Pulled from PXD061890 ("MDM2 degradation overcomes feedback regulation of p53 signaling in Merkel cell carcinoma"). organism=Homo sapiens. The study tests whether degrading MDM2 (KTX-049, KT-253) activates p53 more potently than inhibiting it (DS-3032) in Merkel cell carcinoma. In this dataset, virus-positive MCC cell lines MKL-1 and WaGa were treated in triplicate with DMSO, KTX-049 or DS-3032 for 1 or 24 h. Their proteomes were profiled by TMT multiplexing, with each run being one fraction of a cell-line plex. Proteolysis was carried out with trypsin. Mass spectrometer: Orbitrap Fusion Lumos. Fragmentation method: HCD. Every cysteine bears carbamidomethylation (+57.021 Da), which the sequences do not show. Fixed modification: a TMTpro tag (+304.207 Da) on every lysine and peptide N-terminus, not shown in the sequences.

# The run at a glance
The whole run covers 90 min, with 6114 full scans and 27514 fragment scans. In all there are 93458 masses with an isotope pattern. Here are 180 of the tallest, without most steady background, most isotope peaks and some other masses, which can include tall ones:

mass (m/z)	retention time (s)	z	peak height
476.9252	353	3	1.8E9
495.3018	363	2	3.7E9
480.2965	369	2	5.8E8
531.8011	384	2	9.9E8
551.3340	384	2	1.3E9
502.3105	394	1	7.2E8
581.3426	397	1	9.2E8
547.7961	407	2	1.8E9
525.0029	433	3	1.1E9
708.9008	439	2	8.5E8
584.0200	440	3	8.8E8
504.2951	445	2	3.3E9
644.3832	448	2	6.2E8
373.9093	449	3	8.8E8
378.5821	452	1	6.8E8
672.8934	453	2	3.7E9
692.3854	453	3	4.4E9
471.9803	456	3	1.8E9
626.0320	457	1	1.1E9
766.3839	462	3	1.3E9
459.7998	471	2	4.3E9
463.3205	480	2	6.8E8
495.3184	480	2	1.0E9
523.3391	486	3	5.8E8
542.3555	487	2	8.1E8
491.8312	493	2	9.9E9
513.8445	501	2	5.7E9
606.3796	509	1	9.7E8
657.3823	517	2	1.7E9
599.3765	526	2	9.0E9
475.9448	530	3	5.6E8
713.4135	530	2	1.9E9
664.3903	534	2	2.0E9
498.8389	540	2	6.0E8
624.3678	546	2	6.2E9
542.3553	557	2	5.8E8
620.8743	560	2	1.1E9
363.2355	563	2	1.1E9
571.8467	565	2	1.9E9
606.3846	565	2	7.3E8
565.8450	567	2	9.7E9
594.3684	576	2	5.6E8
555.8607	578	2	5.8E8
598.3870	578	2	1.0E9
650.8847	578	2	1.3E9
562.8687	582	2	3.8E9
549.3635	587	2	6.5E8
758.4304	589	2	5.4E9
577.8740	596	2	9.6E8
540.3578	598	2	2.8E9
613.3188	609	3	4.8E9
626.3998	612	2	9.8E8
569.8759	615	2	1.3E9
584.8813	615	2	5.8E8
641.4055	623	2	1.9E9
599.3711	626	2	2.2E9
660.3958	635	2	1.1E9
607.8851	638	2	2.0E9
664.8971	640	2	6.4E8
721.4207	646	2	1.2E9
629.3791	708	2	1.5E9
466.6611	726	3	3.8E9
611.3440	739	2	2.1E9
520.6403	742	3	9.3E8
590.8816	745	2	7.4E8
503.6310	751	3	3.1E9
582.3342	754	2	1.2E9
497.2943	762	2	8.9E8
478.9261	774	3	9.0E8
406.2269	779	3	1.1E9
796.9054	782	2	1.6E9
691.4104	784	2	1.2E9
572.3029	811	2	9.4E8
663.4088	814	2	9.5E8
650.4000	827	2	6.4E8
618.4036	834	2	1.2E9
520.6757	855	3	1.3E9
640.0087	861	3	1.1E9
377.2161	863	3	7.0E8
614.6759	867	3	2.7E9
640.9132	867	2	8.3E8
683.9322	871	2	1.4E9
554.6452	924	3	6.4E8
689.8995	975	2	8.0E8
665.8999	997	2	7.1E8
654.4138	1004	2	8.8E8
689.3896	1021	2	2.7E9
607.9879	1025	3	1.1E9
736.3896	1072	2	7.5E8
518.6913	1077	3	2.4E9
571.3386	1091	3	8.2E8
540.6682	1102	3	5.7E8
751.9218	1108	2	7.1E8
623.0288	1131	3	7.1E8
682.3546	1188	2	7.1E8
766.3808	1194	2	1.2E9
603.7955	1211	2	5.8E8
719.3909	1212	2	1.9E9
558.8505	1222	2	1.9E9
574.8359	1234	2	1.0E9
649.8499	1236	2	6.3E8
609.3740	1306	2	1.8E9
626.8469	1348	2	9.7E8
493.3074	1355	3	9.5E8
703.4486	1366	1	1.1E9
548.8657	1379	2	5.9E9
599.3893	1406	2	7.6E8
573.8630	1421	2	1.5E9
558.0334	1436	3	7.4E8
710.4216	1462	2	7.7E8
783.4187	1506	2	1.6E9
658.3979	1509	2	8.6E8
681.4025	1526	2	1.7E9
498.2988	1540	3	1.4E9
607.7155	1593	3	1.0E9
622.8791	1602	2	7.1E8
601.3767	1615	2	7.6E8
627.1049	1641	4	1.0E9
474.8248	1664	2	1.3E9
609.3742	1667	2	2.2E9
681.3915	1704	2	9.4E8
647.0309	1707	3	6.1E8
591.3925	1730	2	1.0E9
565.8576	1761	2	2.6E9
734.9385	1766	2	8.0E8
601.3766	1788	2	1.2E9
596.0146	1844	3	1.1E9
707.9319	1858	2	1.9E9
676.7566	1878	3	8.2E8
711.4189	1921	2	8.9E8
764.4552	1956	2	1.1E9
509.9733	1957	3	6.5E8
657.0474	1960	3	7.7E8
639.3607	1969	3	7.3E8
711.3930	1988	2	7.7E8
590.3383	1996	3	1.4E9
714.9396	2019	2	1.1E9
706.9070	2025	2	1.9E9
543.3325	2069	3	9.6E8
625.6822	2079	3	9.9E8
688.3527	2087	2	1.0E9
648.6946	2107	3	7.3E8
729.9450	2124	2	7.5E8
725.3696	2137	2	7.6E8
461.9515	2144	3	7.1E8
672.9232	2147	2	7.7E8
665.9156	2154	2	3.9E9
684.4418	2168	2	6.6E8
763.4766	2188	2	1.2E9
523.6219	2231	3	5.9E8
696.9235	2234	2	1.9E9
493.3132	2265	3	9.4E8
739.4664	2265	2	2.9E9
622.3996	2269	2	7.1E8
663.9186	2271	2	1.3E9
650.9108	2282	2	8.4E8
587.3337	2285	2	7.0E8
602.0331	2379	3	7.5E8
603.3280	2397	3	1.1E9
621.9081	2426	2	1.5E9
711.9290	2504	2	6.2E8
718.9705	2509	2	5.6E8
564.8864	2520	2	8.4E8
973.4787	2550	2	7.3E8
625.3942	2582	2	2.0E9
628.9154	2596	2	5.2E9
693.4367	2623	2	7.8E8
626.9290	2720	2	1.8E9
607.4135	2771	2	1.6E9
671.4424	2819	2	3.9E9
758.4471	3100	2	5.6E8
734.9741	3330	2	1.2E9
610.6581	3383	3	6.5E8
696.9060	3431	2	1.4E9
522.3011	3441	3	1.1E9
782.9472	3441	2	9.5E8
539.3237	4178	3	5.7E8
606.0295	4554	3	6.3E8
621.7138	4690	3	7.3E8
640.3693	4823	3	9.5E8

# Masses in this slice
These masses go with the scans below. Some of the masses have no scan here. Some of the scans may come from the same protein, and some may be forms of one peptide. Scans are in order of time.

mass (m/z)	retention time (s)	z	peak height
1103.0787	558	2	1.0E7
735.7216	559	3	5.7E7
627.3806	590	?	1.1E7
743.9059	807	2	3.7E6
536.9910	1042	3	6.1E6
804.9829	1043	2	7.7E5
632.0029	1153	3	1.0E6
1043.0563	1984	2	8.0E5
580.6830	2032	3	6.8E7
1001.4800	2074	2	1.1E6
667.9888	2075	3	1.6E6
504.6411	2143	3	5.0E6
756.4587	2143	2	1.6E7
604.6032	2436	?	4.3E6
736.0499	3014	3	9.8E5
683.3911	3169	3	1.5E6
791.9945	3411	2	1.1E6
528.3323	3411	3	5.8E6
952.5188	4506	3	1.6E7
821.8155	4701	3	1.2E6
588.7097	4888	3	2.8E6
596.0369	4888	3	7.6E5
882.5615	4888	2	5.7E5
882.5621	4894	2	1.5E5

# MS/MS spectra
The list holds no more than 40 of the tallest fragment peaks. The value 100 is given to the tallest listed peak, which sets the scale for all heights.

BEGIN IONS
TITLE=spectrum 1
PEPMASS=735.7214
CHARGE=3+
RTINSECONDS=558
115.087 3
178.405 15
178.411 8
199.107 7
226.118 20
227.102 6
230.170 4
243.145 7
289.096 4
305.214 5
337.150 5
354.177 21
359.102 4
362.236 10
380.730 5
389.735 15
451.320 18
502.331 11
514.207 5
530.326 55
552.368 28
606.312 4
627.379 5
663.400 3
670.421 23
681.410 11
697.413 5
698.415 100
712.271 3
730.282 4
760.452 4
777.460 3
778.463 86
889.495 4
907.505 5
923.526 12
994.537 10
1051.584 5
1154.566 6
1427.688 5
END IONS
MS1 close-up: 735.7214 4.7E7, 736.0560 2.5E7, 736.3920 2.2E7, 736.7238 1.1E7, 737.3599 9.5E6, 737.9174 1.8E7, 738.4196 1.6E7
Fragment assignments: {"y1": 451.320, "y2": 552.368, "y3": 681.410, "y4": 778.463, "y4++": 389.735, "y5": 907.505, "y6": 994.537, "y7": 1154.566, "b1": 362.236, "b3": 530.326, "b4": 627.379, "b5": 698.415, "b7": 923.526, "b8": 1051.584, "b11": 1427.688, "y3-H2O": 663.400, "y4-H2O": 760.452, "y4-H2O++": 380.730, "y5-H2O": 889.495, "b6-H2O": 777.460, "a3": 502.331, "a5": 670.421, "int EP-CO": 199.107, "int PQ": 226.118, "int EP": 227.102, "int QC": 289.096, "int PQQ": 354.177, "int PQQC": 514.207, "int PQQCSE": 730.282, "cleaved tag": 305.214}
Top hit: GPAPAPQQCSEPETK (prob. 99%)
Protein: Rab-like protein 6 (RABL6, Q3YEC7)

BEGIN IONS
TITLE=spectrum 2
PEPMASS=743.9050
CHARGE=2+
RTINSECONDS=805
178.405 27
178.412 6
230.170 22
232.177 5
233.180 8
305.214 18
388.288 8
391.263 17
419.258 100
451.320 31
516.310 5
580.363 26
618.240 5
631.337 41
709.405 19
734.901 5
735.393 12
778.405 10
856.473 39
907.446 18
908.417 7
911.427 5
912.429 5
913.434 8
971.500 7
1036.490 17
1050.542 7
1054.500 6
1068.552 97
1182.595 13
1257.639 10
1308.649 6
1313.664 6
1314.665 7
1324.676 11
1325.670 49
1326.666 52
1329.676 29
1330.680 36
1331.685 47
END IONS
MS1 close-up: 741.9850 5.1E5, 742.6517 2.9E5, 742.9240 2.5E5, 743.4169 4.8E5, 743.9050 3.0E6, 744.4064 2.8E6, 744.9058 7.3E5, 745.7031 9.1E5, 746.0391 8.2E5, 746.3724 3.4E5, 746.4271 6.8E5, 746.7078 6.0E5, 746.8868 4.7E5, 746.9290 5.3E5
Fragment assignments: {"y1": 451.320, "y2": 580.363, "y3": 709.405, "y4": 856.473, "y5": 971.500, "y6": 1068.552, "b1": 419.258, "b2": 516.310, "b3": 631.337, "b4": 778.405, "b5": 907.446, "b6": 1036.490, "y6-H2O": 1050.542, "a1": 391.263, "parent-H2O++": 734.901, "parent-NH3++": 735.393, "int PDFEE": 618.240, "cleaved tag": 305.214}
Top hit: NPDFEEK (prob. 99%)
Protein: Phospholipase DDHD1 (DDHD1, Q8NEL9)

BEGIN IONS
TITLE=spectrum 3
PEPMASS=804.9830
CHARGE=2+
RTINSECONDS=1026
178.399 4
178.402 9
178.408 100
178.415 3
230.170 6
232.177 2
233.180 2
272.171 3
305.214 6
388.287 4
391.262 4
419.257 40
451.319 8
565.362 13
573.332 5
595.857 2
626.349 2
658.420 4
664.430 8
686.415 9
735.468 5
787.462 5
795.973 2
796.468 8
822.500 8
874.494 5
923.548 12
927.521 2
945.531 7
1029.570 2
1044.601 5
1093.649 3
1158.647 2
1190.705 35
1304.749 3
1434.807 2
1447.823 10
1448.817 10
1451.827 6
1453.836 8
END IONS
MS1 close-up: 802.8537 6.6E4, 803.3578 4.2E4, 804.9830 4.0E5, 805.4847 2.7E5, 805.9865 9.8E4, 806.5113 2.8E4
Fragment assignments: {"y1": 451.319, "y2": 565.362, "y3": 664.430, "y4": 735.468, "y5": 822.500, "y6": 923.548, "y8": 1093.649, "y9": 1190.705, "y9++": 595.857, "b1": 419.257, "b3": 573.332, "b4": 686.415, "b5": 787.462, "b6": 874.494, "b7": 945.531, "b8": 1044.601, "b9": 1158.647, "b7-H2O": 927.521, "a1": 391.262, "a4": 658.420, "parent-H2O++": 795.973, "parent-NH3++": 796.468, "cleaved tag": 305.214}
Top hit: NPGITSAVNK (prob. 99%)
Protein: tRNA (guanine(37)-N(1))-methyltransferase (TRMT5, Q32P41)

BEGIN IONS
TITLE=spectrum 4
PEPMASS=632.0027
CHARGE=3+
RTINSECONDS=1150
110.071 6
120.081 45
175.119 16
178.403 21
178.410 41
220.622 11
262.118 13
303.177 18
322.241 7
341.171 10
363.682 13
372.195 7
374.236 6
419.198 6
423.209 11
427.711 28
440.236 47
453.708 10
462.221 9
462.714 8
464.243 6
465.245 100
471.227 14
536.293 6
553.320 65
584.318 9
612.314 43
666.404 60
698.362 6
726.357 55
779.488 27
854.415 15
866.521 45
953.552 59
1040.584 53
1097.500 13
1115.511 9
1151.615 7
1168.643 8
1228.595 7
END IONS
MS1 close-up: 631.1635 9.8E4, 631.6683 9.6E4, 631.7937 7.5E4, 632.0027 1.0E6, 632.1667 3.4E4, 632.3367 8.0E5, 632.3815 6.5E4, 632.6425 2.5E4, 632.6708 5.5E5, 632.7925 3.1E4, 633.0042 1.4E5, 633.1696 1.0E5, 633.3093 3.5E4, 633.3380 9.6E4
Fragment assignments: {"y1": 175.119, "y2": 303.177, "y3": 440.236, "y3++": 220.622, "y4": 553.320, "y5": 666.404, "y6": 779.488, "y7": 866.521, "y8": 953.552, "y9": 1040.584, "y10": 1168.643, "b1": 465.245, "b2": 612.314, "b3": 726.357, "b4": 854.415, "b7": 1115.511, "b8": 1228.595, "y3-NH3": 423.209, "y4-NH3": 536.293, "y10-NH3": 1151.615, "b7-H2O": 1097.500, "a2": 584.318, "a3": 698.362, "int FN": 262.118, "H immonium": 110.071, "F immonium": 120.081}
Top hit: CFNQSSSLIIHQR (prob. 99%)
Protein: Zinc finger and SCAN domain-containing protein 20 (ZSCAN20, P17040) (or a close relative)

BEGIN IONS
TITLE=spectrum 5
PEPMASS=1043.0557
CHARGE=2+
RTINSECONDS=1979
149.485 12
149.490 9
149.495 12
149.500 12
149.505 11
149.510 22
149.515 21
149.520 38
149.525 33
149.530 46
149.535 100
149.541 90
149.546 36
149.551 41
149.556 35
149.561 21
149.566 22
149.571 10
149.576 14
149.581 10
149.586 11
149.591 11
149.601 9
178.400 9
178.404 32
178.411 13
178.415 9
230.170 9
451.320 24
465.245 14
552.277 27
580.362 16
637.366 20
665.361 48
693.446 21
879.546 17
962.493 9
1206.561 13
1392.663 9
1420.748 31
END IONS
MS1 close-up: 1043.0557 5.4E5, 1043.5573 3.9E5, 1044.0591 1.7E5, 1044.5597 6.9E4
Fragment assignments: {"y1": 451.320, "y2": 580.362, "y3": 693.446, "y5": 879.546, "y10": 1420.748, "b1": 465.245, "b2": 552.277, "b3": 665.361, "b6": 962.493, "b8": 1206.561, "b10": 1392.663, "a3": 637.366}
Top hit: CSLPAEEDSVLEK (prob. 99%)
Protein: Microtubule-associated protein 4 (MAP4, P27816)

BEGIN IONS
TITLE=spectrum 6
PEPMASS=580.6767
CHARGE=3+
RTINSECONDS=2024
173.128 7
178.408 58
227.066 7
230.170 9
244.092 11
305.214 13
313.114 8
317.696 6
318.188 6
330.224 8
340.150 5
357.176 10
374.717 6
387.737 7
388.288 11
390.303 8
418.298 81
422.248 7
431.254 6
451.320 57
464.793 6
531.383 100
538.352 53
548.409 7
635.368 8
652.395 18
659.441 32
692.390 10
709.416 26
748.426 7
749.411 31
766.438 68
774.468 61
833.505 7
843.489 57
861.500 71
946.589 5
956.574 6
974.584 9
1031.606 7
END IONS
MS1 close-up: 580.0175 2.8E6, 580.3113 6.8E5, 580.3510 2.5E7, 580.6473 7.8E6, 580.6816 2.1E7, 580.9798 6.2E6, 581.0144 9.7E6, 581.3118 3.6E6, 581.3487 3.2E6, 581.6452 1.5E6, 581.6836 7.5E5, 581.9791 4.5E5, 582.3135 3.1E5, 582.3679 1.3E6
Fragment assignments: {"y1": 451.320, "y2": 538.352, "y3": 652.395, "y4": 709.416, "y5": 766.438, "b1": 418.298, "b2": 531.383, "b3": 659.441, "b4": 774.468, "b5": 861.500, "b6": 974.584, "b7": 1031.606, "y3-NH3": 635.368, "y3-H2O++": 317.696, "y3-NH3++": 318.188, "y4-NH3": 692.390, "y5-H2O": 748.426, "y5-NH3": 749.411, "y5-H2O++": 374.717, "b5-H2O": 843.489, "b6-H2O": 956.574, "a1": 390.303, "a5": 833.505, "a6": 946.589, "int QD": 244.092, "int LQD": 357.176, "cleaved tag": 305.214}
Top hit: LLQDSLGGNSK (prob. 99%)
Protein: Kinesin-like protein KIF3A (KIF3A, Q9Y496)

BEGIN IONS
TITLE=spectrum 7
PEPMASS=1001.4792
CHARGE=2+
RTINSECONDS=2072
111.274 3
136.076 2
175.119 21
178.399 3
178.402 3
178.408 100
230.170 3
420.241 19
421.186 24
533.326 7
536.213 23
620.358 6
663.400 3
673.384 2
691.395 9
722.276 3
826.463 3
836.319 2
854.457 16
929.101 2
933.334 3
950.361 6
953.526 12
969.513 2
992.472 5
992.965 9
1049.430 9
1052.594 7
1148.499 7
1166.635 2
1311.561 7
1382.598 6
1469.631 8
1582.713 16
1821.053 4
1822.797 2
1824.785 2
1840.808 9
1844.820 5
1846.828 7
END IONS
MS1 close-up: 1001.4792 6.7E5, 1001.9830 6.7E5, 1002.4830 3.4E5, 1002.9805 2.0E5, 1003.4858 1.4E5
Fragment assignments: {"y1": 175.119, "y3": 421.186, "y4": 536.213, "y6": 722.276, "y7": 836.319, "y8": 950.361, "y9": 1049.430, "y10": 1148.499, "y11": 1311.561, "y12": 1382.598, "y13": 1469.631, "y14": 1582.713, "b1": 420.241, "b2": 533.326, "b3": 620.358, "b4": 691.395, "b5": 854.457, "b6": 953.526, "b7": 1052.594, "b8": 1166.635, "y8-NH3": 933.334, "b4-H2O": 673.384, "a4": 663.400, "a5": 826.463, "parent-H2O++": 992.472, "parent-NH3++": 992.965, "Y immonium": 136.076}
Top hit: DLSAYVVNNADDMDR (prob. 99%)
Protein: Kinesin-like protein KIF3A (KIF3A, Q9Y496)

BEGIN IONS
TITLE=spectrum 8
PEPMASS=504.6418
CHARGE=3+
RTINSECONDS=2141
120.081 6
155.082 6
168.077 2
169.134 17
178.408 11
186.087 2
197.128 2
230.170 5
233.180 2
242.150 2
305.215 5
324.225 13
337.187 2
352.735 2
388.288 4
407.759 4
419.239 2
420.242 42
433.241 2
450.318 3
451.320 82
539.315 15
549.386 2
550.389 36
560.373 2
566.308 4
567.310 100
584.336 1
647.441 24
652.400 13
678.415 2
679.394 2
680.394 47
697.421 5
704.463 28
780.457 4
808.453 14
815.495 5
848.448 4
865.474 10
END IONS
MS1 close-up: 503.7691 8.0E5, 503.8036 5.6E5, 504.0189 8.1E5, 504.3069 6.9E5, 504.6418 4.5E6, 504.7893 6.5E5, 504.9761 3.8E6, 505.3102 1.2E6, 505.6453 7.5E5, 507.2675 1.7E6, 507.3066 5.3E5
Fragment assignments: {"y1": 451.320, "y2": 550.389, "y3": 647.441, "y3++": 324.225, "y4": 704.463, "y4++": 352.735, "b1": 420.242, "b2": 567.310, "b3": 680.394, "b4": 808.453, "b5": 865.474, "y5-NH3": 815.495, "b5-NH3": 848.448, "a2": 539.315, "a3": 652.400, "a4": 780.457, "int GP": 155.082, "int PV-CO": 169.134, "int QG": 186.087, "int PV": 197.128, "int LQ": 242.150, "F immonium": 120.081, "cleaved tag": 305.215}
Top hit: DFLQGPVK (prob. 99%)
Protein: tRNA (guanine(37)-N(1))-methyltransferase (TRMT5, Q32P41)

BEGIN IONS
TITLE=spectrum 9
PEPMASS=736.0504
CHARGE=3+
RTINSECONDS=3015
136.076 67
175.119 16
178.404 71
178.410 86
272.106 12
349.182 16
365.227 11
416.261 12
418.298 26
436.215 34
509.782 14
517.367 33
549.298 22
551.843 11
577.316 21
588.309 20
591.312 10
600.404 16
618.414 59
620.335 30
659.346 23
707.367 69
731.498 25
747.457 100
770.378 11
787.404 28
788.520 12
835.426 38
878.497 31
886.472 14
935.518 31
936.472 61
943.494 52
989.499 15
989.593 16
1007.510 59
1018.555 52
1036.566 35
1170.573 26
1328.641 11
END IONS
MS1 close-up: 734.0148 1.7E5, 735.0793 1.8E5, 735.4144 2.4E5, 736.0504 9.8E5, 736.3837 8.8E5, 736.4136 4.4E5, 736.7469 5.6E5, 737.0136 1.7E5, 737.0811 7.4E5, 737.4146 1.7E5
Fragment assignments: {"y1": 175.119, "y3": 349.182, "y4": 436.215, "y5": 549.298, "y6": 620.335, "y7": 707.367, "y8": 835.426, "y9": 936.472, "y10": 1007.510, "y11": 1170.573, "y13": 1328.641, "b1": 418.298, "b2": 517.367, "b3": 618.414, "b4": 747.457, "b5": 878.497, "b6": 935.518, "b7": 1036.566, "y10-H2O": 989.499, "b3-H2O": 600.404, "b7-H2O": 1018.555, "Y immonium": 136.076}
Top hit: LVTEMGTYATQSALSSSR (prob. 99%)
Protein: Coatomer subunit beta (COPB1, P53618)

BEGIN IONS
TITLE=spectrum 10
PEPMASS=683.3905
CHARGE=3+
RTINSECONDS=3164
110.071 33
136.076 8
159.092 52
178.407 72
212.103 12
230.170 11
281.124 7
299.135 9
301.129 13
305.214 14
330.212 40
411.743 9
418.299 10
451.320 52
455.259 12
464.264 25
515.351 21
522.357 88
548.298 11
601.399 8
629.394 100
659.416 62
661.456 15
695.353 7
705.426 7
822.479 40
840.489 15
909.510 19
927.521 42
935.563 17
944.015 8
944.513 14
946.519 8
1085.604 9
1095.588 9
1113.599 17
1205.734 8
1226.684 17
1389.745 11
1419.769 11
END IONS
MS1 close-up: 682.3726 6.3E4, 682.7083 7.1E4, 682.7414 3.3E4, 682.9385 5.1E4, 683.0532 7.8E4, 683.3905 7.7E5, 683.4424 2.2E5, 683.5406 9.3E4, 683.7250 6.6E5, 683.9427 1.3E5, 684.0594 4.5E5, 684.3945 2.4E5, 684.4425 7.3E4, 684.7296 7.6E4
Fragment assignments: {"y1": 451.320, "y2": 522.357, "y3": 659.416, "y3++": 330.212, "y4": 822.479, "y4++": 411.743, "y5": 935.563, "y9": 1419.769, "b2": 515.351, "b3": 629.394, "b5": 840.489, "b6": 927.521, "b7": 1113.599, "b8": 1226.684, "b9": 1389.745, "b6-H2O": 909.510, "b7-H2O": 1095.588, "a3": 601.399, "a7": 1085.604, "int NP": 212.103, "int PNS-H2O": 281.124, "int PNS": 299.135, "int YH": 301.129, "H immonium": 110.071, "Y immonium": 136.076, "W immonium": 159.092, "cleaved tag": 305.214}
Top hit: PLNPNSWLYHAK (prob. 99%)
Protein: DDB1- and CUL4-associated factor 16 (DCAF16, Q9NXF7)

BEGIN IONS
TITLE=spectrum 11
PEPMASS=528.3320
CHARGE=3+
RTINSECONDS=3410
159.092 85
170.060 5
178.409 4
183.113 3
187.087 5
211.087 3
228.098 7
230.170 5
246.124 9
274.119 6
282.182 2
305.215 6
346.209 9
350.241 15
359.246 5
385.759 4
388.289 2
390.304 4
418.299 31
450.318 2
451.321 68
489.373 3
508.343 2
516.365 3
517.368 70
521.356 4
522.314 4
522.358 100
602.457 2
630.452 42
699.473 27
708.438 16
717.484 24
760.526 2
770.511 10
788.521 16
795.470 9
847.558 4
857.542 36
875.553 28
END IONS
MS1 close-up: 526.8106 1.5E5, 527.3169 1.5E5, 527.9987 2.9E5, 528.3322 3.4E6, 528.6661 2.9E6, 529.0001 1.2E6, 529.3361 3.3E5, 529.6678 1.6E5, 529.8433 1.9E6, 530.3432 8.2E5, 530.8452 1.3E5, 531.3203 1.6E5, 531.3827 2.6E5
Fragment assignments: {"y1": 451.321, "y2": 522.358, "y3": 708.438, "y4": 795.470, "b1": 418.299, "b2": 517.368, "b3": 630.452, "b4": 717.484, "b5": 788.521, "b6": 875.553, "y3-NH3++": 346.209, "b4-H2O": 699.473, "b5-H2O": 770.511, "b6-H2O": 857.542, "a1": 390.304, "a2": 489.373, "a3": 602.457, "a5": 760.526, "a6": 847.558, "int SW-CO": 246.124, "int SW": 274.119, "W immonium": 159.092, "cleaved tag": 305.215}
Top hit: LVISASWAK (prob. 99%)
Protein: Exocyst complex component 4 (EXOC4, Q96A65)

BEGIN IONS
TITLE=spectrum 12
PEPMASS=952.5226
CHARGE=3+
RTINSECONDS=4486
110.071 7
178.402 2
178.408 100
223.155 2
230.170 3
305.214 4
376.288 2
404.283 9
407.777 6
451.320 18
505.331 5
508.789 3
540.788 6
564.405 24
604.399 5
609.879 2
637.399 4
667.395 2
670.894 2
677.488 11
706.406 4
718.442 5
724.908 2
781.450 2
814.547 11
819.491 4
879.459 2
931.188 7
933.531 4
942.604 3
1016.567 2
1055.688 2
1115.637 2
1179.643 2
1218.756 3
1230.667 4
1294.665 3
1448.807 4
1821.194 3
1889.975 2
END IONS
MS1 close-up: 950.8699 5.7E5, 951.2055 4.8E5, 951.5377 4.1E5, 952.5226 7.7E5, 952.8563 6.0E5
Fragment assignments: {"y1": 451.320, "y2": 564.405, "y3": 677.488, "y4": 814.547, "y4++": 407.777, "y5": 942.604, "y6": 1055.688, "y7": 1218.756, "y7++": 609.879, "y8++": 667.395, "y9": 1448.807, "y9++": 724.908, "y10++": 781.450, "b1": 404.283, "b2": 505.331, "b3": 604.399, "b4": 718.442, "b5": 819.491, "b6": 933.531, "b8": 1179.643, "b9": 1294.665, "b7-CH4SO": 1016.567, "b8-CH4SO": 1115.637, "b9-CH4SO": 1230.667, "a1": 376.288, "parent-CH4SO+++": 931.188, "H immonium": 110.071, "cleaved tag": 305.214}
Top hit: VTVNTNM(ox)VDLN(deam)DYLQHILK (prob. 99%)
Protein: Coatomer subunit beta (COPB1, P53618)

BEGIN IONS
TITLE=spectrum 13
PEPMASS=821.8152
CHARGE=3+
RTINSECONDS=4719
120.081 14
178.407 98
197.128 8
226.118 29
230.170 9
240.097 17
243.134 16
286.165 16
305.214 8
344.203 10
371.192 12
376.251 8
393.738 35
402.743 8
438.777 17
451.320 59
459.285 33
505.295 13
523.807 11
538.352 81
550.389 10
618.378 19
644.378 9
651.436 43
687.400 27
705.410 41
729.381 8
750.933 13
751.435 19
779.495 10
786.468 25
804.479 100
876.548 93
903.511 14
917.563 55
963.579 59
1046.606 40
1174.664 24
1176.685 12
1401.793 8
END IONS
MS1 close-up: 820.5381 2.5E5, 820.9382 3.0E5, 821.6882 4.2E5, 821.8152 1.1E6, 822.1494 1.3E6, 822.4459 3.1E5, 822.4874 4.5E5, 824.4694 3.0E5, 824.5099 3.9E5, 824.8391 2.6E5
Fragment assignments: {"y1": 451.320, "y2": 538.352, "y3": 651.436, "y4": 779.495, "y5": 876.548, "y5++": 438.777, "y6": 963.579, "y8": 1176.685, "b1": 376.251, "b2": 505.295, "b3": 618.378, "b4": 705.410, "b5": 804.479, "b6": 917.563, "b7": 1046.606, "b8": 1174.664, "b10": 1401.793, "b4-H2O": 687.400, "b5-H2O": 786.468, "int PQ": 226.118, "int EL": 243.134, "int LEQ": 371.192, "cleaved tag": 305.214}
Top hit: AELSVLEQLNVSPQISK (prob. 99%)
Protein: tRNA (guanine(37)-N(1))-methyltransferase (TRMT5, Q32P41)

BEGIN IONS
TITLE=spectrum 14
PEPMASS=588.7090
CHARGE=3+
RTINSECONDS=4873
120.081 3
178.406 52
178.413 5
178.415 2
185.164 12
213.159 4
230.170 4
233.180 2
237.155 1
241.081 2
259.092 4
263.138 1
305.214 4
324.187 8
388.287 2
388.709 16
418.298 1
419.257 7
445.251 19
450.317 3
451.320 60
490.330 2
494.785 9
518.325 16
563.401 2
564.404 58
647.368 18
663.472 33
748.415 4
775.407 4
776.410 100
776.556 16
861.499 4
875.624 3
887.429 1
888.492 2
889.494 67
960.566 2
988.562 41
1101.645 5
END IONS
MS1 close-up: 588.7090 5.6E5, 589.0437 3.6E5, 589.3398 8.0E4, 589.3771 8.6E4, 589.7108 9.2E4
Fragment assignments: {"y1": 451.320, "y2": 564.404, "y3": 663.472, "y4": 776.556, "y5": 875.624, "b1": 419.257, "b2": 518.325, "b3": 647.368, "b4": 776.410, "b5": 889.494, "b6": 988.562, "b7": 1101.645, "a2": 490.330, "a4": 748.415, "a5": 861.499, "a6": 960.566, "int LV-CO": 185.164, "int LV": 213.159, "int EE-H2O": 241.081, "int EE": 259.092, "cleaved tag": 305.214}
Top hit: NVEELVIVLK (prob. 99%)
Protein: Coatomer subunit beta (COPB1, P53618)

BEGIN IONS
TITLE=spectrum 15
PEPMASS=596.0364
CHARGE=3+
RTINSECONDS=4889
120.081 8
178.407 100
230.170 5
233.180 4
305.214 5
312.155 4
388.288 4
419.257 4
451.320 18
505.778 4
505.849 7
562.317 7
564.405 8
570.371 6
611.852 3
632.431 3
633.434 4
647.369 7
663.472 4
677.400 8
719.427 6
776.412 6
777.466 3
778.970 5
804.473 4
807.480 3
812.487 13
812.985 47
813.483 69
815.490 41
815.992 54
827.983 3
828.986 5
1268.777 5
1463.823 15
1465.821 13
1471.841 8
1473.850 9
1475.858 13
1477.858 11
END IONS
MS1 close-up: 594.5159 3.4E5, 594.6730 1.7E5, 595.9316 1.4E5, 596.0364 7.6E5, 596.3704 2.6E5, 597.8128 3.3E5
Fragment assignments: no ion series assigned
Top hit: none found

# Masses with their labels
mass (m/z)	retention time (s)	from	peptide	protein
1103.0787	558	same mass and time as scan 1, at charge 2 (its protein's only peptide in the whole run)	GPAPAPQQCSEPETK	RABL6 (rests on one peptide)
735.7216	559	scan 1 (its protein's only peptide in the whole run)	GPAPAPQQCSEPETK	RABL6 (rests on one peptide)
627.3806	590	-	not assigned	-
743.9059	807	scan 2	NPDFEEK	DDHD1
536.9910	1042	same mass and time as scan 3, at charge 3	NPGITSAVNK	TRMT5
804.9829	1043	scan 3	NPGITSAVNK	TRMT5
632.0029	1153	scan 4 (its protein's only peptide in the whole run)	CFNQSSSLIIHQR	ZSCAN20 (or a close relative) (rests on one peptide)
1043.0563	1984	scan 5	CSLPAEEDSVLEK	MAP4
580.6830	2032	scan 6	LLQDSLGGNSK	KIF3A
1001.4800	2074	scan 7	DLSAYVVNNADDMDR	KIF3A
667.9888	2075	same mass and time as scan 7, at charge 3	DLSAYVVNNADDMDR	KIF3A
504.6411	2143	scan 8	DFLQGPVK	TRMT5
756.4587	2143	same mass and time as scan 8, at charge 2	DFLQGPVK	TRMT5
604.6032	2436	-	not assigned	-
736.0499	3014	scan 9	LVTEMGTYATQSALSSSR	COPB1
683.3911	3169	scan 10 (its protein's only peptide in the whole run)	PLNPNSWLYHAK	DCAF16 (rests on one peptide)
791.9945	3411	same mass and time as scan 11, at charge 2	LVISASWAK	EXOC4
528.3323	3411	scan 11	LVISASWAK	EXOC4
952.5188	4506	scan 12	VTVNTNM(ox)VDLN(deam)DYLQHILK	COPB1
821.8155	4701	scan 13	AELSVLEQLNVSPQISK	TRMT5
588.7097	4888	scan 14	NVEELVIVLK	COPB1
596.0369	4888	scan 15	not assigned	-
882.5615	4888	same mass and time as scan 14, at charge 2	NVEELVIVLK	COPB1
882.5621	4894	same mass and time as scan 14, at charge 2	NVEELVIVLK	COPB1

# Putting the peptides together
- Scans 3, 8 and 13: 3 peptides of tRNA (guanine(37)-N(1))-methyltransferase (TRMT5, Q32P41). These scans cover residues 154-170, 230-239 and 358-365 of its 509 residues.
- Scans 6 and 7: 2 peptides of Kinesin-like protein KIF3A (KIF3A, Q9Y496). These scans cover residues 183-197 and 305-315 of its 699 residues.
- Scans 9, 12 and 14: 3 peptides of Coatomer subunit beta (COPB1, P53618). These scans cover residues 352-361, 514-531 and 853-871 of its 953 residues.